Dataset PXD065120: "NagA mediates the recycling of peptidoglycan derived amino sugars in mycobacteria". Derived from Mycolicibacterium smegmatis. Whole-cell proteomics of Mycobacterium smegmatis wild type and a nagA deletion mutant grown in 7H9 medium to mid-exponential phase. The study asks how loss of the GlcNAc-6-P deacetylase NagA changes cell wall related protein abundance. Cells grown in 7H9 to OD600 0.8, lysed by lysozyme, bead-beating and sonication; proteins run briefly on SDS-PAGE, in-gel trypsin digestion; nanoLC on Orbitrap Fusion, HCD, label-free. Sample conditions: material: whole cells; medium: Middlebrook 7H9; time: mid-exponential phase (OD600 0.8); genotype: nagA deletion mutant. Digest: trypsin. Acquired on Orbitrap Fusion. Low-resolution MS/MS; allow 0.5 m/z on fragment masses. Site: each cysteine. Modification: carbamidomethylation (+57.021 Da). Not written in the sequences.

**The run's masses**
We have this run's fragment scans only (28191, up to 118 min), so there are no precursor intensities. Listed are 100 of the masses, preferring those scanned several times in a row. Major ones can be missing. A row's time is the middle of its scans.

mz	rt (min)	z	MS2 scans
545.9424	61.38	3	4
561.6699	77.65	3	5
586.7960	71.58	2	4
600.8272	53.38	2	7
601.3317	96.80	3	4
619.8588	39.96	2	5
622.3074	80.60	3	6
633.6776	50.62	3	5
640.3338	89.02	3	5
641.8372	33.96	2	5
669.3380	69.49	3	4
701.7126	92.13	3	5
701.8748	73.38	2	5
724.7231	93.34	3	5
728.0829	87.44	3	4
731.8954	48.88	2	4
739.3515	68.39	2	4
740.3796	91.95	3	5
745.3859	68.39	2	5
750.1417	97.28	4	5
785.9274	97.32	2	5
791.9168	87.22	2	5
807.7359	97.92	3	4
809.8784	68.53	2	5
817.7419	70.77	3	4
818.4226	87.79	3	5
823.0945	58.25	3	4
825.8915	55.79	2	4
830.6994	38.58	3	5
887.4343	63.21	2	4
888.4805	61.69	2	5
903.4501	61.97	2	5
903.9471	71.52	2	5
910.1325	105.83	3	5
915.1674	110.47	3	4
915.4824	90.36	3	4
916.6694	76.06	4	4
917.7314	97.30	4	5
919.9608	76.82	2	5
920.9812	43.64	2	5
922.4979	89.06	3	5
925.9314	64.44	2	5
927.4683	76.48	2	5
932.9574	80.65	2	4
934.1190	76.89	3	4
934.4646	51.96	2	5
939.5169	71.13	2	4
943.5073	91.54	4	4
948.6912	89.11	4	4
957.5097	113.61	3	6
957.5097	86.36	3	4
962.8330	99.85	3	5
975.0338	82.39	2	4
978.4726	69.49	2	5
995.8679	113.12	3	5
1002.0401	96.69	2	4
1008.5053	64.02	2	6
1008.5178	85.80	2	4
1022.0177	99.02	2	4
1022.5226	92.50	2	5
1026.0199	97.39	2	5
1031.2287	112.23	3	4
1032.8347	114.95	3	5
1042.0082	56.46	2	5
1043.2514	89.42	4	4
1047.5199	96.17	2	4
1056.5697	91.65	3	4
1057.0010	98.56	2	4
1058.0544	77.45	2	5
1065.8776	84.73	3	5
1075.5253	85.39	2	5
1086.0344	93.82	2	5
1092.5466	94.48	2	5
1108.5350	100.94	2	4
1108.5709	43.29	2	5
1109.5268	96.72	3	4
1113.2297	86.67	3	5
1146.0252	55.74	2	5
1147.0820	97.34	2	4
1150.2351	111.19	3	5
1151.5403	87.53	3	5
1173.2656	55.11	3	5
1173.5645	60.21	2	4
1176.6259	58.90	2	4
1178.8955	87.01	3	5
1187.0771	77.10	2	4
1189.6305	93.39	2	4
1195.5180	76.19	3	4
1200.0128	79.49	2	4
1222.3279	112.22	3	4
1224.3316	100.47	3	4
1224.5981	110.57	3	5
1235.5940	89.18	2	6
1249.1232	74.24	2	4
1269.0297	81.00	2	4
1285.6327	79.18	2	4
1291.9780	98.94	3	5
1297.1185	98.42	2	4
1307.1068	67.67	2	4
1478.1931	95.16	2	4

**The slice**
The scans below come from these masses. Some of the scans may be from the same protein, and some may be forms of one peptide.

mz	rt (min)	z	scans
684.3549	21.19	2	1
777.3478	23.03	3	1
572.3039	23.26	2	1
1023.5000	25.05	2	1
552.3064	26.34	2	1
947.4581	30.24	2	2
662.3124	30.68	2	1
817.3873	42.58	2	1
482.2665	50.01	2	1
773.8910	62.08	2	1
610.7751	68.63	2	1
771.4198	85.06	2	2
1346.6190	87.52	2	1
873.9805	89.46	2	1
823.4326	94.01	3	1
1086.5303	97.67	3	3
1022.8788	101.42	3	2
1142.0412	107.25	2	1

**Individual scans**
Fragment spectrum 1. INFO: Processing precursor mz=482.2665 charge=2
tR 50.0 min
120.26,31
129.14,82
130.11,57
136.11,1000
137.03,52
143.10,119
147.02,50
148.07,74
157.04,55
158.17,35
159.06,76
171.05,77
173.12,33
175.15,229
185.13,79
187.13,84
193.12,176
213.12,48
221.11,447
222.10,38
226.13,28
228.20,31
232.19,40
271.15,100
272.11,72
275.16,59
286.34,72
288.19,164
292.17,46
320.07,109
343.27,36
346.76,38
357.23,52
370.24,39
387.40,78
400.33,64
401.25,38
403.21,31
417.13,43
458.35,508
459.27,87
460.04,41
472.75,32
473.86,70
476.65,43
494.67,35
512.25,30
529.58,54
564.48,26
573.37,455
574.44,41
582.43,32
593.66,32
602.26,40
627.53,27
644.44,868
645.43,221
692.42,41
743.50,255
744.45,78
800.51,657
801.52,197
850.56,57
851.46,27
Likeliest peptide: YGVADAVLR
Confidence: firm
Not ruled out: none in contention
Annotated peaks:
120.26,31 <?>
129.14,82 <?>
130.11,57 <?>
136.11,1000 <?>
137.03,52 <?>
143.10,119 <?>
147.02,50 <?>
148.07,74 <?>
157.04,55 <?>
158.17,35 <?>
159.06,76 <?>
171.05,77 <?>
173.12,33 <?>
175.15,229 <y1>
185.13,79 <?>
187.13,84 <?>
193.12,176 <a2>
213.12,48 <?>
221.11,447 <b2>
222.10,38 <?>
226.13,28 <?>
228.20,31 <?>
232.19,40 <?>
271.15,100 <y2-NH3>
272.11,72 <?>
275.16,59 <?>
286.34,72 <?>
288.19,164 <y2>
292.17,46 <a3>
320.07,109 <b3>
343.27,36 <?>
346.76,38 <?>
357.23,52 <?>
370.24,39 <y3-NH3>
387.40,78 <y3>
400.33,64 <?>
401.25,38 <?>
403.21,31 <?>
417.13,43 <?>
458.35,508 <y4>
459.27,87 <y4 13C>
460.04,41 <?>
472.75,32 <?>
473.86,70 <?>
476.65,43 <?>
494.67,35 <?>
512.25,30 <?>
529.58,54 <?>
564.48,26 <?>
573.37,455 <y5>
574.44,41 <y5 13C>
582.43,32 <?>
593.66,32 <?>
602.26,40 <?>
627.53,27 <?>
644.44,868 <y6>
645.43,221 <y6 13C>
692.42,41 <?>
743.50,255 <y7>
744.45,78 <y7 13C>
800.51,657 <y8>
801.52,197 <y8 13C>
850.56,57 <?>
851.46,27 <?>

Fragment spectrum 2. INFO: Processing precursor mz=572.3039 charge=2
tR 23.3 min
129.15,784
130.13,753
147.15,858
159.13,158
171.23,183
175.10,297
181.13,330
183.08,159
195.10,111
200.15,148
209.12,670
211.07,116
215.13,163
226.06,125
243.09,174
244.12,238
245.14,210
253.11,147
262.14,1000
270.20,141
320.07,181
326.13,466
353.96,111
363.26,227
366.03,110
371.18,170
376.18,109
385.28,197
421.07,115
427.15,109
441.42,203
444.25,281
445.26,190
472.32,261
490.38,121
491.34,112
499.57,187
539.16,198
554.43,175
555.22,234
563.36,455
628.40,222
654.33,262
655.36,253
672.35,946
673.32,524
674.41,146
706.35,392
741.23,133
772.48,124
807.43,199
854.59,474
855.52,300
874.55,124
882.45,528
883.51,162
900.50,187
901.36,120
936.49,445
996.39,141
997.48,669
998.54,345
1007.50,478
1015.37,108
Likeliest peptide: LRDADTPLDK
Confidence: firm
Not ruled out: none in contention
Annotated peaks:
129.15,784 <y1-H2O>
130.13,753 <?>
147.15,858 <y1>
159.13,158 <?>
171.23,183 <?>
175.10,297 <?>
181.13,330 <?>
183.08,159 <?>
195.10,111 <?>
200.15,148 <?>
209.12,670 <?>
211.07,116 <?>
215.13,163 <?>
226.06,125 <?>
243.09,174 <?>
244.12,238 <y2-H2O>
245.14,210 <?>
253.11,147 <b2-NH3>
262.14,1000 <y2>
270.20,141 <b2>
320.07,181 <?>
326.13,466 <?>
353.96,111 <?>
363.26,227 <?>
366.03,110 <?>
371.18,170 <?>
376.18,109 <?>
385.28,197 <b3>
421.07,115 <?>
427.15,109 <?>
441.42,203 <?>
444.25,281 <?>
445.26,190 <?>
472.32,261 <y4>
490.38,121 <?>
491.34,112 <?>
499.57,187 <?>
539.16,198 <?>
554.43,175 <?>
555.22,234 <?>
563.36,455 <precursor-H2O 2+>
628.40,222 <?>
654.33,262 <b6-H2O>
655.36,253 <?>
672.35,946 <b6>
673.32,524 <b6 13C>
674.41,146 <?>
706.35,392 <?>
741.23,133 <?>
772.48,124 <?>
807.43,199 <?>
854.59,474 <?>
855.52,300 <?>
874.55,124 <y8>
882.45,528 <b8>
883.51,162 <b8 13C>
900.50,187 <?>
901.36,120 <?>
936.49,445 <?>
996.39,141 <?>
997.48,669 <b9>
998.54,345 <b9 13C>
1007.50,478 <?>
1015.37,108 <?>

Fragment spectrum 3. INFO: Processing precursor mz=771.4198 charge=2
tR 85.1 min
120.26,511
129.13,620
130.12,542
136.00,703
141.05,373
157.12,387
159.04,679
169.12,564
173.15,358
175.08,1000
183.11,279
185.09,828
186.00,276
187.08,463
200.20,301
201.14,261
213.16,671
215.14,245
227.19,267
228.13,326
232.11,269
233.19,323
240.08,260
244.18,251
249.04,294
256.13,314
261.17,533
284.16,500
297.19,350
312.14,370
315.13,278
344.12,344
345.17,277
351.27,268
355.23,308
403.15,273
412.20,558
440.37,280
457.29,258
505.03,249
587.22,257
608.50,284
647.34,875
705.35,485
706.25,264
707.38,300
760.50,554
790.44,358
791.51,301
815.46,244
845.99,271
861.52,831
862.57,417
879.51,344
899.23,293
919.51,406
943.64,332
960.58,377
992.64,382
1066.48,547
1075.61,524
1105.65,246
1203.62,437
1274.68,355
Likeliest peptide: AVPAQDVTLPFIDR
Confidence: firm
Not ruled out: none in contention
Annotated peaks:
120.26,511 <imm. F>
129.13,620 <?>
130.12,542 <?>
136.00,703 <?>
141.05,373 <?>
157.12,387 <y1-H2O>
159.04,679 <?>
169.12,564 <?>
173.15,358 <?>
175.08,1000 <y1>
183.11,279 <?>
185.09,828 <?>
186.00,276 <?>
187.08,463 <?>
200.20,301 <?>
201.14,261 <?>
213.16,671 <?>
215.14,245 <?>
227.19,267 <?>
228.13,326 <?>
232.11,269 <?>
233.19,323 <?>
240.08,260 <a3>
244.18,251 <?>
249.04,294 <?>
256.13,314 <?>
261.17,533 <?>
284.16,500 <?>
297.19,350 <?>
312.14,370 <?>
315.13,278 <?>
344.12,344 <?>
345.17,277 <?>
351.27,268 <?>
355.23,308 <?>
403.15,273 <y3>
412.20,558 <?>
440.37,280 <?>
457.29,258 <?>
505.03,249 <?>
587.22,257 <?>
608.50,284 <?>
647.34,875 <y5>
705.35,485 <?>
706.25,264 <?>
707.38,300 <?>
760.50,554 <y6>
790.44,358 <?>
791.51,301 <?>
815.46,244 <?>
845.99,271 <?>
861.52,831 <y7>
862.57,417 <y7 13C>
879.51,344 <?>
899.23,293 <?>
919.51,406 <?>
943.64,332 <?>
960.58,377 <y8>
992.64,382 <b10>
1066.48,547 <?>
1075.61,524 <y9>
1105.65,246 <?>
1203.62,437 <y10>
1274.68,355 <y11>

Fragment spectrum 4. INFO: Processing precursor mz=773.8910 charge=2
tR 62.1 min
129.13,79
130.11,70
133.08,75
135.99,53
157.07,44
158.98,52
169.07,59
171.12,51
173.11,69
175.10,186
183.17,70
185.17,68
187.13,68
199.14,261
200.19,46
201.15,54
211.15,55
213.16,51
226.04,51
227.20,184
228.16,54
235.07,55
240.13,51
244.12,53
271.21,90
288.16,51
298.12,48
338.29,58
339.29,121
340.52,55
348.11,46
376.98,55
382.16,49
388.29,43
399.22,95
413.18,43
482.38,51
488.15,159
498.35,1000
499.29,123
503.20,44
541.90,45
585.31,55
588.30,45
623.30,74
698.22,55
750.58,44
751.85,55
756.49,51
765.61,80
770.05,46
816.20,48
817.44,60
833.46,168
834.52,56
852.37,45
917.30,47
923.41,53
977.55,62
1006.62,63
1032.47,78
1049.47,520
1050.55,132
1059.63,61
Likeliest peptide: LLADVAEHPLPEEN
Confidence: good
Not ruled out: none in contention
Annotated peaks:
129.13,79 <?>
130.11,70 <?>
133.08,75 <y1>
135.99,53 <?>
157.07,44 <?>
158.98,52 <?>
169.07,59 <?>
171.12,51 <?>
173.11,69 <?>
175.10,186 <?>
183.17,70 <?>
185.17,68 <?>
187.13,68 <?>
199.14,261 <a2>
200.19,46 <?>
201.15,54 <?>
211.15,55 <?>
213.16,51 <?>
226.04,51 <?>
227.20,184 <b2>
228.16,54 <?>
235.07,55 <?>
240.13,51 <?>
244.12,53 <y2-H2O>
271.21,90 <?>
288.16,51 <?>
298.12,48 <b3>
338.29,58 <?>
339.29,121 <?>
340.52,55 <?>
348.11,46 <?>
376.98,55 <?>
382.16,49 <?>
388.29,43 <?>
399.22,95 <?>
413.18,43 <b4>
482.38,51 <?>
488.15,159 <y4>
498.35,1000 <?>
499.29,123 <?>
503.20,44 <?>
541.90,45 <?>
585.31,55 <?>
588.30,45 <?>
623.30,74 <?>
698.22,55 <y6>
750.58,44 <?>
751.85,55 <?>
756.49,51 <?>
765.61,80 <?>
770.05,46 <?>
816.20,48 <?>
817.44,60 <y7-H2O>
833.46,168 <?>
834.52,56 <?>
852.37,45 <?>
917.30,47 <?>
923.41,53 <?>
977.55,62 <?>
1006.62,63 <?>
1032.47,78 <?>
1049.47,520 <?>
1050.55,132 <?>
1059.63,61 <b10>

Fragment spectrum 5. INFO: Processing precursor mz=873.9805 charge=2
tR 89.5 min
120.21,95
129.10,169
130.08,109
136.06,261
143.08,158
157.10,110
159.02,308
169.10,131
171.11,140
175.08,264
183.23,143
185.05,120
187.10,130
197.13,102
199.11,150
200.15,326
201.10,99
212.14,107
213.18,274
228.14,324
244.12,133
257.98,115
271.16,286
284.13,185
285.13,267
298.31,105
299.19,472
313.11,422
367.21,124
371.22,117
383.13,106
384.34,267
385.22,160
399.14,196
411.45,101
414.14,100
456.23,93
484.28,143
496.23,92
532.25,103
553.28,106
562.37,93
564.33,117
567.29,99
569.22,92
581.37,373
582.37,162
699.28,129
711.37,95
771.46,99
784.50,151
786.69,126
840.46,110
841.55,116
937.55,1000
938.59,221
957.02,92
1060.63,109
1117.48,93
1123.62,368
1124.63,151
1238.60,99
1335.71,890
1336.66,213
Likeliest peptide: VAGALPDWPTGTPPVLR
Confidence: firm
Not ruled out: none in contention
Annotated peaks:
120.21,95 <?>
129.10,169 <?>
130.08,109 <?>
136.06,261 <?>
143.08,158 <a2>
157.10,110 <y1-H2O>
159.02,308 <imm. W>
169.10,131 <?>
171.11,140 <b2>
175.08,264 <y1>
183.23,143 <?>
185.05,120 <?>
187.10,130 <?>
197.13,102 <?>
199.11,150 <?>
200.15,326 <a3>
201.10,99 <?>
212.14,107 <?>
213.18,274 <?>
228.14,324 <b3>
244.12,133 <?>
257.98,115 <?>
271.16,286 <a4 or y2-NH3>
284.13,185 <?>
285.13,267 <?>
298.31,105 <?>
299.19,472 <b4>
313.11,422 <?>
367.21,124 <?>
371.22,117 <?>
383.13,106 <?>
384.34,267 <a5>
385.22,160 <?>
399.14,196 <?>
411.45,101 <?>
414.14,100 <?>
456.23,93 <?>
484.28,143 <y4>
496.23,92 <?>
532.25,103 <?>
553.28,106 <?>
562.37,93 <y10 2+>
564.33,117 <y5-NH3>
567.29,99 <?>
569.22,92 <?>
581.37,373 <y5>
582.37,162 <y5 13C>
699.28,129 <?>
711.37,95 <?>
771.46,99 <?>
784.50,151 <?>
786.69,126 <?>
840.46,110 <y8>
841.55,116 <?>
937.55,1000 <y9>
938.59,221 <y9 13C>
957.02,92 <?>
1060.63,109 <?>
1117.48,93 <?>
1123.62,368 <y10>
1124.63,151 <y10 13C>
1238.60,99 <y11>
1335.71,890 <y12>
1336.66,213 <y12 13C>

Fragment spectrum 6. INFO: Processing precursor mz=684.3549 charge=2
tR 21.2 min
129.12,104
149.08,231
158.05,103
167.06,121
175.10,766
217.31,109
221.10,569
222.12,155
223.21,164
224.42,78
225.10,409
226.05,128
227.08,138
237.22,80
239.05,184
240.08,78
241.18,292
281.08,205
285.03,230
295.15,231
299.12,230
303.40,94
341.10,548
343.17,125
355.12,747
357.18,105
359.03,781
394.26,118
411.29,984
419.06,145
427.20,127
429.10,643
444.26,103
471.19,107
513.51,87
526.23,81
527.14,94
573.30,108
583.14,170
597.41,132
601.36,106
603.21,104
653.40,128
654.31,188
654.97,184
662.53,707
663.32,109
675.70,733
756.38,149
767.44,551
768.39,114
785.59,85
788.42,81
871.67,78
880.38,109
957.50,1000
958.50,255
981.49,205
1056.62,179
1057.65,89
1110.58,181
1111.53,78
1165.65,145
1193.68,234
Likeliest peptide: TRETLPSGDVHR
Confidence: firm
Not ruled out: none in contention
Annotated peaks:
129.12,104 <?>
149.08,231 <?>
158.05,103 <?>
167.06,121 <?>
175.10,766 <y1>
217.31,109 <?>
221.10,569 <?>
222.12,155 <?>
223.21,164 <?>
224.42,78 <?>
225.10,409 <?>
226.05,128 <?>
227.08,138 <?>
237.22,80 <?>
239.05,184 <?>
240.08,78 <?>
241.18,292 <b2-NH3>
281.08,205 <?>
285.03,230 <?>
295.15,231 <y2-NH3>
299.12,230 <?>
303.40,94 <?>
341.10,548 <?>
343.17,125 <?>
355.12,747 <?>
357.18,105 <?>
359.03,781 <?>
394.26,118 <y3-NH3>
411.29,984 <y3>
419.06,145 <?>
427.20,127 <?>
429.10,643 <?>
444.26,103 <?>
471.19,107 <b4-NH3>
513.51,87 <?>
526.23,81 <y4>
527.14,94 <?>
573.30,108 <a5>
583.14,170 <?>
597.41,132 <?>
601.36,106 <b5>
603.21,104 <?>
653.40,128 <?>
654.31,188 <?>
654.97,184 <?>
662.53,707 <?>
663.32,109 <?>
675.70,733 <precursor-H2O 2+>
756.38,149 <?>
767.44,551 <y7>
768.39,114 <?>
785.59,85 <b7>
788.42,81 <?>
871.67,78 <?>
880.38,109 <y8>
957.50,1000 <b9>
958.50,255 <b9 13C>
981.49,205 <y9>
1056.62,179 <b10>
1057.65,89 <b10 13C>
1110.58,181 <y10>
1111.53,78 <y10 13C>
1165.65,145 <a11>
1193.68,234 <b11>

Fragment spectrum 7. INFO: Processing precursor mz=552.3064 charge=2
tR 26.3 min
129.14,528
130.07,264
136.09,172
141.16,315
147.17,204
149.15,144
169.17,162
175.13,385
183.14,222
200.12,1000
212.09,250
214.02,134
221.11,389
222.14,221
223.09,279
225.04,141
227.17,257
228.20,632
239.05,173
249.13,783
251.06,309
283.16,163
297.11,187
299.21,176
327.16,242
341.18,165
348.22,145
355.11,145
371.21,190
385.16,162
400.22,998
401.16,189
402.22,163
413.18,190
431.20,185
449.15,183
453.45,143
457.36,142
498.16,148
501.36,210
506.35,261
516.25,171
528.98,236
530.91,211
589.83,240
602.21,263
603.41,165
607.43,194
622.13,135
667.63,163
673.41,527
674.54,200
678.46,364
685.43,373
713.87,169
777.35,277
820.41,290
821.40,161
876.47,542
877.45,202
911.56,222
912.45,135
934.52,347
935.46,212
Likeliest peptide: NIVVATGTGSGK
Confidence: firm
Not ruled out: none in contention
Annotated peaks:
129.14,528 <y1-H2O>
130.07,264 <?>
136.09,172 <?>
141.16,315 <?>
147.17,204 <y1>
149.15,144 <?>
169.17,162 <?>
175.13,385 <?>
183.14,222 <?>
200.12,1000 <a2>
212.09,250 <?>
214.02,134 <?>
221.11,389 <?>
222.14,221 <?>
223.09,279 <?>
225.04,141 <?>
227.17,257 <?>
228.20,632 <b2>
239.05,173 <?>
249.13,783 <?>
251.06,309 <?>
283.16,163 <?>
297.11,187 <?>
299.21,176 <a3>
327.16,242 <b3>
341.18,165 <?>
348.22,145 <y4>
355.11,145 <?>
371.21,190 <?>
385.16,162 <?>
400.22,998 <?>
401.16,189 <?>
402.22,163 <?>
413.18,190 <?>
431.20,185 <y5-H2O>
449.15,183 <y5>
453.45,143 <?>
457.36,142 <?>
498.16,148 <?>
501.36,210 <?>
506.35,261 <y6>
516.25,171 <?>
528.98,236 <?>
530.91,211 <?>
589.83,240 <?>
602.21,263 <?>
603.41,165 <?>
607.43,194 <y7>
622.13,135 <?>
667.63,163 <?>
673.41,527 <?>
674.54,200 <?>
678.46,364 <y8>
685.43,373 <?>
713.87,169 <?>
777.35,277 <y9>
820.41,290 <?>
821.40,161 <?>
876.47,542 <y10>
877.45,202 <y10 13C>
911.56,222 <?>
912.45,135 <?>
934.52,347 <?>
935.46,212 <?>

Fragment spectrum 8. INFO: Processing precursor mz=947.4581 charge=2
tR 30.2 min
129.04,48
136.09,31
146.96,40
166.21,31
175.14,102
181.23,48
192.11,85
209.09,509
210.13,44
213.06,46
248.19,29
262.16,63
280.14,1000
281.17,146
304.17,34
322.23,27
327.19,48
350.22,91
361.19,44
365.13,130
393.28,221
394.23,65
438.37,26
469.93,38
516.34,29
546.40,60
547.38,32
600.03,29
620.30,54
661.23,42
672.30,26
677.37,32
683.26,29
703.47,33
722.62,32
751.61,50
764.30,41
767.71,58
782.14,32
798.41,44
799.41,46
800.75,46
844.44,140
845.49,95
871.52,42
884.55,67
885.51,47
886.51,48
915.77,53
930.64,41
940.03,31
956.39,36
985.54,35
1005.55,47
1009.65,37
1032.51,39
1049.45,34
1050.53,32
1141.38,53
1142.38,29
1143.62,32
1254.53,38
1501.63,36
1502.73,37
Likeliest peptide: AHALPDEQFSHDGQITK
Confidence: firm
Not ruled out: none in contention
Annotated peaks:
129.04,48 <?>
136.09,31 <?>
146.96,40 <?>
166.21,31 <?>
175.14,102 <?>
181.23,48 <a2>
192.11,85 <b2-NH3>
209.09,509 <b2>
210.13,44 <?>
213.06,46 <?>
248.19,29 <y2>
262.16,63 <b3-H2O>
280.14,1000 <b3>
281.17,146 <?>
304.17,34 <?>
322.23,27 <?>
327.19,48 <?>
350.22,91 <?>
361.19,44 <y3>
365.13,130 <?>
393.28,221 <b4>
394.23,65 <b4 13C>
438.37,26 <?>
469.93,38 <?>
516.34,29 <?>
546.40,60 <y5>
547.38,32 <?>
600.03,29 <?>
620.30,54 <?>
661.23,42 <?>
672.30,26 <?>
677.37,32 <?>
683.26,29 <?>
703.47,33 <?>
722.62,32 <?>
751.61,50 <?>
764.30,41 <?>
767.71,58 <?>
782.14,32 <?>
798.41,44 <y7>
799.41,46 <?>
800.75,46 <?>
844.44,140 <b8-H2O>
845.49,95 <b8-H2O 13C>
871.52,42 <?>
884.55,67 <?>
885.51,47 <?>
886.51,48 <?>
915.77,53 <?>
930.64,41 <?>
940.03,31 <?>
956.39,36 <?>
985.54,35 <?>
1005.55,47 <?>
1009.65,37 <b9>
1032.51,39 <y9>
1049.45,34 <?>
1050.53,32 <?>
1141.38,53 <?>
1142.38,29 <?>
1143.62,32 <y10-NH3>
1254.53,38 <?>
1501.63,36 <?>
1502.73,37 <?>

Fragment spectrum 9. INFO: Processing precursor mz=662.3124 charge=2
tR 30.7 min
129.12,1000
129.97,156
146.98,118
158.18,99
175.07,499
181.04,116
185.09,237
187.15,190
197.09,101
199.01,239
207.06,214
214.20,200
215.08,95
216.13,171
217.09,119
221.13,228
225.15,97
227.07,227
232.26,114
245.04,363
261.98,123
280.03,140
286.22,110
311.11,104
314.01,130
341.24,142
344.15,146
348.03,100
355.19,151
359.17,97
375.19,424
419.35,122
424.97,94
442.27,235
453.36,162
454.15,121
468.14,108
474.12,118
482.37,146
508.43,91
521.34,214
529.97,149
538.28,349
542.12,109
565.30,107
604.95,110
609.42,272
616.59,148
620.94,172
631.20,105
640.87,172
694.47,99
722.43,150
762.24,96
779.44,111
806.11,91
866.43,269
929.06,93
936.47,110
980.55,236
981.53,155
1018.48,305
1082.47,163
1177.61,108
Likeliest peptide: EDVNSGLAYGGNK
Confidence: firm
Not ruled out: none in contention
Annotated peaks:
129.12,1000 <y1-H2O>
129.97,156 <?>
146.98,118 <y1>
158.18,99 <?>
175.07,499 <?>
181.04,116 <?>
185.09,237 <?>
187.15,190 <?>
197.09,101 <?>
199.01,239 <?>
207.06,214 <?>
214.20,200 <?>
215.08,95 <?>
216.13,171 <?>
217.09,119 <?>
221.13,228 <?>
225.15,97 <?>
227.07,227 <b2-H2O>
232.26,114 <?>
245.04,363 <b2>
261.98,123 <?>
280.03,140 <?>
286.22,110 <?>
311.11,104 <?>
314.01,130 <?>
341.24,142 <?>
344.15,146 <b3>
348.03,100 <?>
355.19,151 <?>
359.17,97 <?>
375.19,424 <y4>
419.35,122 <?>
424.97,94 <?>
442.27,235 <?>
453.36,162 <?>
454.15,121 <?>
468.14,108 <?>
474.12,118 <?>
482.37,146 <?>
508.43,91 <?>
521.34,214 <?>
529.97,149 <?>
538.28,349 <y5>
542.12,109 <?>
565.30,107 <?>
604.95,110 <?>
609.42,272 <y6>
616.59,148 <?>
620.94,172 <?>
631.20,105 <?>
640.87,172 <?>
694.47,99 <?>
722.43,150 <y7>
762.24,96 <?>
779.44,111 <y8>
806.11,91 <?>
866.43,269 <y9>
929.06,93 <?>
936.47,110 <?>
980.55,236 <y10>
981.53,155 <y10 13C>
1018.48,305 <?>
1082.47,163 <?>
1177.61,108 <b12>

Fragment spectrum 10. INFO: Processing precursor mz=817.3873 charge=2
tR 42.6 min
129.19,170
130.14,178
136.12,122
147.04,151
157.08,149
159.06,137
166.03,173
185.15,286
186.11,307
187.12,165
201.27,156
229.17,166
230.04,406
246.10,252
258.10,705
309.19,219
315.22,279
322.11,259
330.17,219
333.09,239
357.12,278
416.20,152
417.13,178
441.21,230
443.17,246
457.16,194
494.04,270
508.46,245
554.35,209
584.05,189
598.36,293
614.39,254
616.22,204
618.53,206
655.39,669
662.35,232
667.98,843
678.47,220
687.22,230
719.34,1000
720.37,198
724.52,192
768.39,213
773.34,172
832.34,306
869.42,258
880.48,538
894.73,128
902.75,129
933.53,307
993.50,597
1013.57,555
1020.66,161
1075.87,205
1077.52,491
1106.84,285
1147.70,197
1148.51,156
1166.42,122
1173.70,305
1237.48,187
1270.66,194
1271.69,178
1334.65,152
Likeliest peptide: ADLPCGSTIGPM(ox)TAAR
Confidence: firm
Not ruled out: none in contention
Annotated peaks:
129.19,170 <?>
130.14,178 <?>
136.12,122 <?>
147.04,151 <?>
157.08,149 <y1-H2O>
159.06,137 <a2>
166.03,173 <?>
185.15,286 <?>
186.11,307 <?>
187.12,165 <?>
201.27,156 <?>
229.17,166 <y2-NH3>
230.04,406 <?>
246.10,252 <y2>
258.10,705 <?>
309.19,219 <?>
315.22,279 <?>
322.11,259 <?>
330.17,219 <?>
333.09,239 <?>
357.12,278 <?>
416.20,152 <?>
417.13,178 <?>
441.21,230 <?>
443.17,246 <?>
457.16,194 <?>
494.04,270 <?>
508.46,245 <?>
554.35,209 <?>
584.05,189 <?>
598.36,293 <?>
614.39,254 <b6>
616.22,204 <?>
618.53,206 <?>
655.39,669 <?>
662.35,232 <y6>
667.98,843 <y13 2+>
678.47,220 <?>
687.22,230 <?>
719.34,1000 <y7>
720.37,198 <y7 13C>
724.52,192 <y14 2+>
768.39,213 <?>
773.34,172 <?>
832.34,306 <y8>
869.42,258 <?>
880.48,538 <?>
894.73,128 <?>
902.75,129 <?>
933.53,307 <y9>
993.50,597 <?>
1013.57,555 <?>
1020.66,161 <y10>
1075.87,205 <?>
1077.52,491 <y11>
1106.84,285 <?>
1147.70,197 <?>
1148.51,156 <?>
1166.42,122 <?>
1173.70,305 <?>
1237.48,187 <y12>
1270.66,194 <?>
1271.69,178 <?>
1334.65,152 <y13>

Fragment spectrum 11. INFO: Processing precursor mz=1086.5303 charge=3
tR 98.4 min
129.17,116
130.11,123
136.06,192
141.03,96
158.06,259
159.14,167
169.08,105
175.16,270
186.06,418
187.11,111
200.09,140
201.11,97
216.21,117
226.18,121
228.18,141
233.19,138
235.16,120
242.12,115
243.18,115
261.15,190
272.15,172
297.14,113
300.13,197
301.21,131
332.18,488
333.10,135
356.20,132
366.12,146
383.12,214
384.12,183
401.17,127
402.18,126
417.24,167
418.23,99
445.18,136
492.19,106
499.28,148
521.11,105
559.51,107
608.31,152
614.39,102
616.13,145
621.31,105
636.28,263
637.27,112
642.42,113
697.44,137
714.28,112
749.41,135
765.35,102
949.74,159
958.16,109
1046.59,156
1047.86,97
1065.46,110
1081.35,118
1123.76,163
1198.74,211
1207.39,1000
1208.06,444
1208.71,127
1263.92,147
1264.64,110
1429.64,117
Likeliest peptide: NAGGTPYAIPAGASDHPLGGLGFANWAYEVQR
Confidence: good
Not ruled out: none in contention
Annotated peaks:
129.17,116 <?>
130.11,123 <?>
136.06,192 <imm. Y>
141.03,96 <?>
158.06,259 <a2 or y1-NH3>
159.14,167 <?>
169.08,105 <b2-NH3>
175.16,270 <y1>
186.06,418 <b2>
187.11,111 <?>
200.09,140 <?>
201.11,97 <?>
216.21,117 <?>
226.18,121 <b3-NH3>
228.18,141 <?>
233.19,138 <?>
235.16,120 <?>
242.12,115 <?>
243.18,115 <?>
261.15,190 <?>
272.15,172 <a4>
297.14,113 <?>
300.13,197 <b4>
301.21,131 <?>
332.18,488 <?>
333.10,135 <?>
356.20,132 <?>
366.12,146 <?>
383.12,214 <b5-H2O or y6 2+>
384.12,183 <?>
401.17,127 <b5>
402.18,126 <?>
417.24,167 <?>
418.23,99 <?>
445.18,136 <?>
492.19,106 <?>
499.28,148 <?>
521.11,105 <?>
559.51,107 <?>
608.31,152 <?>
614.39,102 <?>
616.13,145 <?>
621.31,105 <?>
636.28,263 <?>
637.27,112 <?>
642.42,113 <y10 2+>
697.44,137 <?>
714.28,112 <b8-H2O>
749.41,135 <?>
765.35,102 <y6>
949.74,159 <?>
958.16,109 <y17 2+>
1046.59,156 <?>
1047.86,97 <?>
1065.46,110 <y8>
1081.35,118 <?>
1123.76,163 <?>
1198.74,211 <?>
1207.39,1000 <y23 2+>
1208.06,444 <?>
1208.71,127 <?>
1263.92,147 <y24 2+>
1264.64,110 <?>
1429.64,117 <y27 2+>

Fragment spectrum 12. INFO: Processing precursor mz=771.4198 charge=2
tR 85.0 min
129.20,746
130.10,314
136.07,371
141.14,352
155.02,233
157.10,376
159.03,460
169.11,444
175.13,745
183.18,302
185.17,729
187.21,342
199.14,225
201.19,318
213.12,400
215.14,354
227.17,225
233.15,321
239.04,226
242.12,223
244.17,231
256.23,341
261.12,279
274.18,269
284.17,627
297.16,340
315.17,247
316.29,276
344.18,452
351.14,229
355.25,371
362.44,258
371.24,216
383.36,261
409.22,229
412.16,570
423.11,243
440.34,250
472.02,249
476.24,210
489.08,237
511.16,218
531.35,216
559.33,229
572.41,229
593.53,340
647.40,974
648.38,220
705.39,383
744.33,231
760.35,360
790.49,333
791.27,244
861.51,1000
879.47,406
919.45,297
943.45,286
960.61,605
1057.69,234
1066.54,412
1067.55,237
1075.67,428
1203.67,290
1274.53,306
The same precursor as scan 3 and at about the same time. Recurring here: scan 3's y1, y5, y6, y7, y8, y9, y10 and y11.
Likeliest peptide: AVPAQDVTLPFIDR
Confidence: firm
Not ruled out: none in contention
Annotated peaks:
129.20,746 <?>
130.10,314 <?>
136.07,371 <?>
141.14,352 <?>
155.02,233 <?>
157.10,376 <y1-H2O>
159.03,460 <?>
169.11,444 <?>
175.13,745 <y1>
183.18,302 <?>
185.17,729 <?>
187.21,342 <?>
199.14,225 <?>
201.19,318 <?>
213.12,400 <?>
215.14,354 <?>
227.17,225 <?>
233.15,321 <?>
239.04,226 <?>
242.12,223 <?>
244.17,231 <?>
256.23,341 <?>
261.12,279 <?>
274.18,269 <?>
284.17,627 <?>
297.16,340 <?>
315.17,247 <?>
316.29,276 <?>
344.18,452 <?>
351.14,229 <?>
355.25,371 <?>
362.44,258 <?>
371.24,216 <?>
383.36,261 <?>
409.22,229 <?>
412.16,570 <?>
423.11,243 <?>
440.34,250 <?>
472.02,249 <y8-H2O 2+>
476.24,210 <?>
489.08,237 <?>
511.16,218 <?>
531.35,216 <?>
559.33,229 <?>
572.41,229 <?>
593.53,340 <?>
647.40,974 <y5>
648.38,220 <y5 13C>
705.39,383 <?>
744.33,231 <?>
760.35,360 <y6>
790.49,333 <?>
791.27,244 <?>
861.51,1000 <y7>
879.47,406 <?>
919.45,297 <?>
943.45,286 <?>
960.61,605 <y8>
1057.69,234 <y9-H2O>
1066.54,412 <?>
1067.55,237 <?>
1075.67,428 <y9>
1203.67,290 <y10>
1274.53,306 <y11>

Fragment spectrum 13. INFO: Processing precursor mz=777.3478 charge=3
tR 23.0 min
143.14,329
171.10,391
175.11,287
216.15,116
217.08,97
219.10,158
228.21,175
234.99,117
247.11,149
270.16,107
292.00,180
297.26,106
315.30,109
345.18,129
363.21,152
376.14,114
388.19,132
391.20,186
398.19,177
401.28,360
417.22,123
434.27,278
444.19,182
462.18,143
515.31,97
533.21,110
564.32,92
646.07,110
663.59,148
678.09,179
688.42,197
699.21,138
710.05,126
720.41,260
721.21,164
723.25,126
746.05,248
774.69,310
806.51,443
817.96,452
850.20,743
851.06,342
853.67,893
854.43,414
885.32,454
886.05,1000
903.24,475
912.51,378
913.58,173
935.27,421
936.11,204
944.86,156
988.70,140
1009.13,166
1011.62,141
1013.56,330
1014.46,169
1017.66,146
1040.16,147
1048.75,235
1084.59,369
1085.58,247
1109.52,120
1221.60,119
Likeliest peptide: VAGSM(ox)VASGDM(ox)AHATHPNYPER
Confidence: firm
Not ruled out: none in contention
Annotated peaks:
143.14,329 <a2>
171.10,391 <b2>
175.11,287 <y1>
216.15,116 <?>
217.08,97 <?>
219.10,158 <?>
228.21,175 <b3>
234.99,117 <?>
247.11,149 <?>
270.16,107 <?>
292.00,180 <?>
297.26,106 <b4-H2O>
315.30,109 <b4>
345.18,129 <?>
363.21,152 <?>
376.14,114 <?>
388.19,132 <?>
391.20,186 <?>
398.19,177 <?>
401.28,360 <y3>
417.22,123 <?>
434.27,278 <a5>
444.19,182 <b5-H2O>
462.18,143 <b5>
515.31,97 <?>
533.21,110 <?>
564.32,92 <y4>
646.07,110 <?>
663.59,148 <?>
678.09,179 <?>
688.42,197 <?>
699.21,138 <?>
710.05,126 <b15 2+>
720.41,260 <y12 2+>
721.21,164 <?>
723.25,126 <?>
746.05,248 <?>
774.69,310 <?>
806.51,443 <y14 2+>
817.96,452 <b17-H2O 2+>
850.20,743 <y15 2+>
851.06,342 <?>
853.67,893 <?>
854.43,414 <?>
885.32,454 <y16 2+>
886.05,1000 <?>
903.24,475 <?>
912.51,378 <y7>
913.58,173 <y7 13C>
935.27,421 <y17 2+>
936.11,204 <?>
944.86,156 <?>
988.70,140 <?>
1009.13,166 <?>
1011.62,141 <?>
1013.56,330 <y8>
1014.46,169 <y8 13C>
1017.66,146 <?>
1040.16,147 <?>
1048.75,235 <?>
1084.59,369 <y9>
1085.58,247 <y9 13C>
1109.52,120 <b12>
1221.60,119 <y10>

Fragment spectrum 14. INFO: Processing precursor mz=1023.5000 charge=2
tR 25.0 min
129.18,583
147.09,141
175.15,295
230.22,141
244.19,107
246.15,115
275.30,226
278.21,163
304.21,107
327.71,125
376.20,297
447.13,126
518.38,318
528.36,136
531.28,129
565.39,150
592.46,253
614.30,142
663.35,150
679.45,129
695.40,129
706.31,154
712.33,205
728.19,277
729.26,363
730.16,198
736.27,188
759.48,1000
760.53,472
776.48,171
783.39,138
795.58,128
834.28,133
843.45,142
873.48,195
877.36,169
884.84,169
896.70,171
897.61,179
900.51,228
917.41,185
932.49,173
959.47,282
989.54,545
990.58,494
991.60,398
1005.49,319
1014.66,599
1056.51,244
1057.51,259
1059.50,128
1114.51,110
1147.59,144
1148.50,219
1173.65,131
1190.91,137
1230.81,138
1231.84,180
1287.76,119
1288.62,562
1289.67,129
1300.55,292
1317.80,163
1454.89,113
Likeliest peptide: GTAQAYATNYETPLYVQR
Confidence: good
Not ruled out: none in contention
Annotated peaks:
129.18,583 <?>
147.09,141 <?>
175.15,295 <y1>
230.22,141 <b3>
244.19,107 <?>
246.15,115 <?>
275.30,226 <?>
278.21,163 <?>
304.21,107 <?>
327.71,125 <?>
376.20,297 <?>
447.13,126 <?>
518.38,318 <?>
528.36,136 <?>
531.28,129 <?>
565.39,150 <y4>
592.46,253 <b6>
614.30,142 <?>
663.35,150 <b7>
679.45,129 <?>
695.40,129 <?>
706.31,154 <?>
712.33,205 <?>
728.19,277 <y12 2+>
729.26,363 <?>
730.16,198 <?>
736.27,188 <a8>
759.48,1000 <?>
760.53,472 <?>
776.48,171 <?>
783.39,138 <?>
795.58,128 <?>
834.28,133 <?>
843.45,142 <?>
873.48,195 <?>
877.36,169 <?>
884.84,169 <?>
896.70,171 <?>
897.61,179 <?>
900.51,228 <?>
917.41,185 <?>
932.49,173 <?>
959.47,282 <?>
989.54,545 <?>
990.58,494 <?>
991.60,398 <?>
1005.49,319 <y8>
1014.66,599 <precursor-H2O 2+>
1056.51,244 <?>
1057.51,259 <?>
1059.50,128 <?>
1114.51,110 <?>
1147.59,144 <?>
1148.50,219 <?>
1173.65,131 <?>
1190.91,137 <?>
1230.81,138 <?>
1231.84,180 <?>
1287.76,119 <?>
1288.62,562 <?>
1289.67,129 <?>
1300.55,292 <?>
1317.80,163 <?>
1454.89,113 <y12>

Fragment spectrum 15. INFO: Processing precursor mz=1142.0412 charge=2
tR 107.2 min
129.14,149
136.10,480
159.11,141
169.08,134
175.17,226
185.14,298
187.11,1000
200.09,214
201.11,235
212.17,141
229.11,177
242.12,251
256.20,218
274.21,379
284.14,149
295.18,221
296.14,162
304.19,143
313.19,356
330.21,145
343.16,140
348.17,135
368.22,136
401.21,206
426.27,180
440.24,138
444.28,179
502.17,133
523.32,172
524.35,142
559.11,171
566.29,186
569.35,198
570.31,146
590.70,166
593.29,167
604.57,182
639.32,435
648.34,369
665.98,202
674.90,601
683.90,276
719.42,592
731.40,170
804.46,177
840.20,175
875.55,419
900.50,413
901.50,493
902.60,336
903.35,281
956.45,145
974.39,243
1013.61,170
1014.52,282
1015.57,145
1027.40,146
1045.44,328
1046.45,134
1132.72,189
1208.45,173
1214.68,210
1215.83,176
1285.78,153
Likeliest peptide: EFM(ox)GAHDVAAYSAALQAFLSPA
Confidence: firm
Not ruled out: none in contention
Annotated peaks:
129.14,149 <?>
136.10,480 <imm. Y>
159.11,141 <?>
169.08,134 <y2-H2O>
175.17,226 <?>
185.14,298 <?>
187.11,1000 <y2>
200.09,214 <?>
201.11,235 <?>
212.17,141 <?>
229.11,177 <?>
242.12,251 <?>
256.20,218 <?>
274.21,379 <y3>
284.14,149 <?>
295.18,221 <?>
296.14,162 <?>
304.19,143 <?>
313.19,356 <?>
330.21,145 <?>
343.16,140 <?>
348.17,135 <?>
368.22,136 <?>
401.21,206 <?>
426.27,180 <?>
440.24,138 <?>
444.28,179 <?>
502.17,133 <?>
523.32,172 <?>
524.35,142 <?>
559.11,171 <?>
566.29,186 <?>
569.35,198 <?>
570.31,146 <?>
590.70,166 <?>
593.29,167 <?>
604.57,182 <?>
639.32,435 <?>
648.34,369 <b12 2+>
665.98,202 <?>
674.90,601 <?>
683.90,276 <b13 2+>
719.42,592 <b14 2+>
731.40,170 <?>
804.46,177 <?>
840.20,175 <?>
875.55,419 <b17 2+>
900.50,413 <y9-NH3>
901.50,493 <?>
902.60,336 <?>
903.35,281 <b8>
956.45,145 <b9-H2O>
974.39,243 <b9>
1013.61,170 <?>
1014.52,282 <?>
1015.57,145 <?>
1027.40,146 <b10-H2O>
1045.44,328 <b10>
1046.45,134 <b10 13C>
1132.72,189 <?>
1208.45,173 <b11>
1214.68,210 <?>
1215.83,176 <?>
1285.78,153 <?>

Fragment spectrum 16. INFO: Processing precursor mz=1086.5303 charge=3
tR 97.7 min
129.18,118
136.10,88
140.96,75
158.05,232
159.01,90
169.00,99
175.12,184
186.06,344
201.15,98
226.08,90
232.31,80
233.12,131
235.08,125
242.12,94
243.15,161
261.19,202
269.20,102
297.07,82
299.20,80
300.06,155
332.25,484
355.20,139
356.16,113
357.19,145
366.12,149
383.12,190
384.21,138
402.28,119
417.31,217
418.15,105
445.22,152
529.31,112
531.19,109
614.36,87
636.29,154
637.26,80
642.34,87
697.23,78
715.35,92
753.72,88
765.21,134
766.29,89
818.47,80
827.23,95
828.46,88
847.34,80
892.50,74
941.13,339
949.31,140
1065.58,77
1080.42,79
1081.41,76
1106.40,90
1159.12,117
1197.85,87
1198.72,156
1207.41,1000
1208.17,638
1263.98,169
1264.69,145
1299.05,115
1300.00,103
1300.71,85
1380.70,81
The same precursor as scan 11. Shared peaks include scan 11's b2, b4, y1, y8, y10 2+, y23 2+ and y24 2+.
Likeliest peptide: NAGGTPYAIPAGASDHPLGGLGFANWAYEVQR
Confidence: good
Not ruled out: none in contention
Annotated peaks:
129.18,118 <?>
136.10,88 <imm. Y>
140.96,75 <?>
158.05,232 <a2 or y1-NH3>
159.01,90 <?>
169.00,99 <b2-NH3>
175.12,184 <y1>
186.06,344 <b2>
201.15,98 <?>
226.08,90 <b3-NH3>
232.31,80 <?>
233.12,131 <?>
235.08,125 <?>
242.12,94 <?>
243.15,161 <b3>
261.19,202 <?>
269.20,102 <?>
297.07,82 <?>
299.20,80 <?>
300.06,155 <b4>
332.25,484 <?>
355.20,139 <?>
356.16,113 <?>
357.19,145 <?>
366.12,149 <?>
383.12,190 <b5-H2O or y6 2+>
384.21,138 <?>
402.28,119 <y3>
417.31,217 <?>
418.15,105 <?>
445.22,152 <?>
529.31,112 <?>
531.19,109 <y4>
614.36,87 <?>
636.29,154 <?>
637.26,80 <?>
642.34,87 <y10 2+>
697.23,78 <?>
715.35,92 <b8-NH3>
753.72,88 <?>
765.21,134 <?>
766.29,89 <?>
818.47,80 <?>
827.23,95 <?>
828.46,88 <?>
847.34,80 <?>
892.50,74 <?>
941.13,339 <?>
949.31,140 <?>
1065.58,77 <y8>
1080.42,79 <precursor-H2O 3+>
1081.41,76 <?>
1106.40,90 <?>
1159.12,117 <?>
1197.85,87 <?>
1198.72,156 <?>
1207.41,1000 <y23 2+>
1208.17,638 <?>
1263.98,169 <y24 2+>
1264.69,145 <?>
1299.05,115 <y25 2+>
1300.00,103 <?>
1300.71,85 <?>
1380.70,81 <y26 2+>

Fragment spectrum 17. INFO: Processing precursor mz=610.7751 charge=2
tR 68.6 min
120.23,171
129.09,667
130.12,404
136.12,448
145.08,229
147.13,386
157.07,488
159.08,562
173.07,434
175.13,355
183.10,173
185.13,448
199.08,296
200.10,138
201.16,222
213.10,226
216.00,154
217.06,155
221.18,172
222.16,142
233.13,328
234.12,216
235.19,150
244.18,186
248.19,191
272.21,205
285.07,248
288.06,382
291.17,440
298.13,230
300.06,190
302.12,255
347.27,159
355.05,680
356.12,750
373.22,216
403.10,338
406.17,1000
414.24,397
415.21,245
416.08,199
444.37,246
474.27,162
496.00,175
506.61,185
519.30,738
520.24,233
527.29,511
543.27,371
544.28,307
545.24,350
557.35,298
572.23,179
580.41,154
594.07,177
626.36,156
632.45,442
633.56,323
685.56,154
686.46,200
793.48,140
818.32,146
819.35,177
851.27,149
Likeliest peptide: DGDEWVLDGSK
Confidence: firm
Not ruled out: none in contention
Annotated peaks:
120.23,171 <?>
129.09,667 <y1-H2O>
130.12,404 <?>
136.12,448 <?>
145.08,229 <a2>
147.13,386 <y1>
157.07,488 <?>
159.08,562 <imm. W>
173.07,434 <b2>
175.13,355 <?>
183.10,173 <?>
185.13,448 <?>
199.08,296 <?>
200.10,138 <?>
201.16,222 <?>
213.10,226 <?>
216.00,154 <?>
217.06,155 <?>
221.18,172 <?>
222.16,142 <?>
233.13,328 <?>
234.12,216 <y2>
235.19,150 <?>
244.18,186 <?>
248.19,191 <?>
272.21,205 <?>
285.07,248 <?>
288.06,382 <b3>
291.17,440 <y3>
298.13,230 <?>
300.06,190 <?>
302.12,255 <?>
347.27,159 <?>
355.05,680 <?>
356.12,750 <?>
373.22,216 <?>
403.10,338 <?>
406.17,1000 <y4>
414.24,397 <?>
415.21,245 <?>
416.08,199 <?>
444.37,246 <?>
474.27,162 <?>
496.00,175 <?>
506.61,185 <?>
519.30,738 <y5>
520.24,233 <y5 13C>
527.29,511 <?>
543.27,371 <?>
544.28,307 <?>
545.24,350 <?>
557.35,298 <?>
572.23,179 <?>
580.41,154 <?>
594.07,177 <?>
626.36,156 <?>
632.45,442 <?>
633.56,323 <?>
685.56,154 <?>
686.46,200 <?>
793.48,140 <?>
818.32,146 <?>
819.35,177 <?>
851.27,149 <?>

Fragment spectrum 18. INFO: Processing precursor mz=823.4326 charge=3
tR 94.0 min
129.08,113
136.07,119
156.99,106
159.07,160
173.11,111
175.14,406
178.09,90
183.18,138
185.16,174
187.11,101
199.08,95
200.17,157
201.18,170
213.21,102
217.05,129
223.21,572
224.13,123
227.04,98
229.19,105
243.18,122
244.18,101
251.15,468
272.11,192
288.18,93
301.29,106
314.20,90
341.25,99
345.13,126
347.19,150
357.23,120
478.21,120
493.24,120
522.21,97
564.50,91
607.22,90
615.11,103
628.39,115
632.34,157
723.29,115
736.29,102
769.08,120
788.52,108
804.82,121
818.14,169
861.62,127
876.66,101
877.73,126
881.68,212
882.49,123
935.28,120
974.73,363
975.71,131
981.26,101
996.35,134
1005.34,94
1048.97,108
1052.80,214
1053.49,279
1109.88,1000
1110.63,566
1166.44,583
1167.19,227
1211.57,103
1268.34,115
Likeliest peptide: HLNGVWGLGERPGVFIEFVADR
Confidence: firm
Not ruled out: none in contention
Annotated peaks:
129.08,113 <?>
136.07,119 <?>
156.99,106 <?>
159.07,160 <imm. W>
173.11,111 <?>
175.14,406 <y1>
178.09,90 <?>
183.18,138 <b3 2+>
185.16,174 <?>
187.11,101 <?>
199.08,95 <?>
200.17,157 <?>
201.18,170 <?>
213.21,102 <?>
217.05,129 <?>
223.21,572 <a2>
224.13,123 <?>
227.04,98 <?>
229.19,105 <?>
243.18,122 <?>
244.18,101 <?>
251.15,468 <b2>
272.11,192 <y2-H2O>
288.18,93 <?>
301.29,106 <?>
314.20,90 <?>
341.25,99 <?>
345.13,126 <?>
347.19,150 <b3-H2O>
357.23,120 <?>
478.21,120 <?>
493.24,120 <?>
522.21,97 <?>
564.50,91 <?>
607.22,90 <y5>
615.11,103 <?>
628.39,115 <?>
632.34,157 <?>
723.29,115 <?>
736.29,102 <y6>
769.08,120 <?>
788.52,108 <?>
804.82,121 <?>
818.14,169 <?>
861.62,127 <?>
876.66,101 <?>
877.73,126 <?>
881.68,212 <y16 2+>
882.49,123 <?>
935.28,120 <?>
974.73,363 <y17 2+>
975.71,131 <?>
981.26,101 <?>
996.35,134 <y8 or b18-H2O 2+>
1005.34,94 <b18 2+>
1048.97,108 <?>
1052.80,214 <y19 2+>
1053.49,279 <?>
1109.88,1000 <y20 2+>
1110.63,566 <?>
1166.44,583 <y21 2+>
1167.19,227 <?>
1211.57,103 <?>
1268.34,115 <?>

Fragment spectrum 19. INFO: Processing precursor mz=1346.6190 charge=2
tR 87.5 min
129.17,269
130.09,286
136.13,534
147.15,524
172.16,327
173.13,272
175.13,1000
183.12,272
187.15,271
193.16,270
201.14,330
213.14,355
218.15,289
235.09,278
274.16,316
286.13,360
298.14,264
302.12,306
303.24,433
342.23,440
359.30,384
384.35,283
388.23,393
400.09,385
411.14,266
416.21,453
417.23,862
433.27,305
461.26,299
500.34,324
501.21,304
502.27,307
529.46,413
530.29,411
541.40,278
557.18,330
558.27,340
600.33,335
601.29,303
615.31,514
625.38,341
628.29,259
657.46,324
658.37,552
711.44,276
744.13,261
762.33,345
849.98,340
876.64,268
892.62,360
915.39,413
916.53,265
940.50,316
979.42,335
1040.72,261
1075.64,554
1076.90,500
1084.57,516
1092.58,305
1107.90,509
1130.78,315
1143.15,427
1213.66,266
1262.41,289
Likeliest peptide: SGGYGGPGFGGLVYTDDLSSM(ox)GAINQR
Confidence: good
Not ruled out: none in contention
Annotated peaks:
129.17,269 <?>
130.09,286 <?>
136.13,534 <imm. Y>
147.15,524 <?>
172.16,327 <?>
173.13,272 <?>
175.13,1000 <y1>
183.12,272 <?>
187.15,271 <?>
193.16,270 <?>
201.14,330 <?>
213.14,355 <?>
218.15,289 <?>
235.09,278 <?>
274.16,316 <?>
286.13,360 <?>
298.14,264 <?>
302.12,306 <?>
303.24,433 <y2>
342.23,440 <?>
359.30,384 <?>
384.35,283 <?>
388.23,393 <?>
400.09,385 <?>
411.14,266 <?>
416.21,453 <?>
417.23,862 <y3>
433.27,305 <?>
461.26,299 <b6-H2O>
500.34,324 <?>
501.21,304 <?>
502.27,307 <?>
529.46,413 <?>
530.29,411 <?>
541.40,278 <?>
557.18,330 <?>
558.27,340 <b7-H2O>
600.33,335 <?>
601.29,303 <?>
615.31,514 <b8-H2O>
625.38,341 <?>
628.29,259 <?>
657.46,324 <?>
658.37,552 <y6>
711.44,276 <?>
744.13,261 <?>
762.33,345 <b9-H2O>
849.98,340 <?>
876.64,268 <?>
892.62,360 <?>
915.39,413 <?>
916.53,265 <?>
940.50,316 <?>
979.42,335 <y9>
1040.72,261 <?>
1075.64,554 <?>
1076.90,500 <?>
1084.57,516 <?>
1092.58,305 <y10>
1107.90,509 <?>
1130.78,315 <?>
1143.15,427 <?>
1213.66,266 <?>
1262.41,289 <?>

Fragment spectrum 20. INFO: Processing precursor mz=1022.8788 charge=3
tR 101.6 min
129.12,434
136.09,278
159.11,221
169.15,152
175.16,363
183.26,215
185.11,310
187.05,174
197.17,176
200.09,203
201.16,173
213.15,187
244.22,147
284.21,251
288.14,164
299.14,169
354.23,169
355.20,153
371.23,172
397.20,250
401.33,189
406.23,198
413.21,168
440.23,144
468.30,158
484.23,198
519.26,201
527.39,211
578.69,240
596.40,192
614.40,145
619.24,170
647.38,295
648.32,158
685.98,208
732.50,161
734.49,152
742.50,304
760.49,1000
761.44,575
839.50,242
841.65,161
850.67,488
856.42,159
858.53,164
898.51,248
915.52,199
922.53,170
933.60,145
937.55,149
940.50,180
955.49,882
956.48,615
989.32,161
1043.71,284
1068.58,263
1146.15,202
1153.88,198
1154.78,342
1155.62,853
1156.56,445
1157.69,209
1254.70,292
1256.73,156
Likeliest peptide: KLEYLIPDALAQGADTLVSIGGVQSNHTR
Confidence: firm
Not ruled out: none in contention
Annotated peaks:
129.12,434 <?>
136.09,278 <imm. Y>
159.11,221 <?>
169.15,152 <?>
175.16,363 <y1>
183.26,215 <?>
185.11,310 <?>
187.05,174 <?>
197.17,176 <?>
200.09,203 <?>
201.16,173 <?>
213.15,187 <?>
244.22,147 <?>
284.21,251 <?>
288.14,164 <?>
299.14,169 <?>
354.23,169 <b3-NH3>
355.20,153 <?>
371.23,172 <b3>
397.20,250 <?>
401.33,189 <?>
406.23,198 <?>
413.21,168 <y3>
440.23,144 <?>
468.30,158 <?>
484.23,198 <?>
519.26,201 <?>
527.39,211 <y4>
578.69,240 <?>
596.40,192 <?>
614.40,145 <y5 or b11 2+>
619.24,170 <?>
647.38,295 <b5>
648.32,158 <b5 13C>
685.98,208 <?>
732.50,161 <a6>
734.49,152 <?>
742.50,304 <b14 2+ or y6>
760.49,1000 <b6>
761.44,575 <b6 13C>
839.50,242 <b7-H2O>
841.65,161 <b16-H2O 2+ or y7>
850.67,488 <b16 2+>
856.42,159 <y17 2+>
858.53,164 <?>
898.51,248 <y8>
915.52,199 <?>
922.53,170 <?>
933.60,145 <?>
937.55,149 <?>
940.50,180 <?>
955.49,882 <y9>
956.48,615 <y9 13C>
989.32,161 <?>
1043.71,284 <b9>
1068.58,263 <y10>
1146.15,202 <?>
1153.88,198 <?>
1154.78,342 <?>
1155.62,853 <y11>
1156.56,445 <y11 13C>
1157.69,209 <?>
1254.70,292 <y12>
1256.73,156 <?>

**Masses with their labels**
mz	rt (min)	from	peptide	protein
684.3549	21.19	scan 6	TRETLPSGDVHR	entC
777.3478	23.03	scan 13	VAGSM(ox)VASGDM(ox)AHATHPNYPER	apeB
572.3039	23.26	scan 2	LRDADTPLDK	entC
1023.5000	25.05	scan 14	GTAQAYATNYETPLYVQR	saeC
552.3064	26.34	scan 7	NIVVATGTGSGK	DEAD/DEAH box helicase-like protein (I7F7Y5)
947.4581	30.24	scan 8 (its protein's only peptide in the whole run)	AHALPDEQFSHDGQITK	cobL (rests on one peptide)
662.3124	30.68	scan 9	EDVNSGLAYGGNK	1-aminocyclopropane-1-carboxylate deaminase (A0R710)
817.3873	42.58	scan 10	ADLPCGSTIGPM(ox)TAAR	apeB
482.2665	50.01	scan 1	YGVADAVLR	beta-N-acetylhexosaminidase (A0QPD6)
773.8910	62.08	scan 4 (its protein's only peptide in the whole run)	LLADVAEHPLPEEN	MarR-family transcriptional regulator (I7GC92) (rests on one peptide)
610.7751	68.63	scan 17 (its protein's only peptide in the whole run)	DGDEWVLDGSK	Acyl-CoA dehydrogenase domain protein (A0QUF6) (rests on one peptide)
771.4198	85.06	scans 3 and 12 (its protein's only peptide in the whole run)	AVPAQDVTLPFIDR	Alpha/beta hydrolase fold (A0QPN5) (rests on one peptide)
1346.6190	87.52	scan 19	SGGYGGPGFGGLVYTDDLSSM(ox)GAINQR	beta-N-acetylhexosaminidase (A0QPD6)
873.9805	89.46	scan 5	VAGALPDWPTGTPPVLR	entC
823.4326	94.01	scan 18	HLNGVWGLGERPGVFIEFVADR	apeB
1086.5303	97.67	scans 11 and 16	NAGGTPYAIPAGASDHPLGGLGFANWAYEVQR	1-aminocyclopropane-1-carboxylate deaminase (A0R710)
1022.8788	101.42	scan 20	KLEYLIPDALAQGADTLVSIGGVQSNHTR	1-aminocyclopropane-1-carboxylate deaminase (A0R710)
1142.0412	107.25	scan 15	EFM(ox)GAHDVAAYSAALQAFLSPA	apeB

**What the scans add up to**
- Scans 1 and 19: 2 peptides of beta-N-acetylhexosaminidase (MSMEG_0361, A0QPD6). These scans cover residues 297-332 of its 387 residues.
- Scans 2, 5 and 6: 3 peptides of isochorismate synthase (entC, I7G5C0). These scans cover residues 68-96 and 106-115 of its 367 residues.
- Scans 9, 11, 16 and 20: 3 peptides of 1-aminocyclopropane-1-carboxylate deaminase (MSMEG_6740, A0R710). These scans cover residues 38-50, 53-81 and 149-180 of its 334 residues.
- Scans 10, 13, 15 and 18: 4 peptides of Probable M18 family aminopeptidase 2 (apeB, I7FLC6). These scans cover residues 168-189, 293-314, 365-380 and 400-421 of its 421 residues.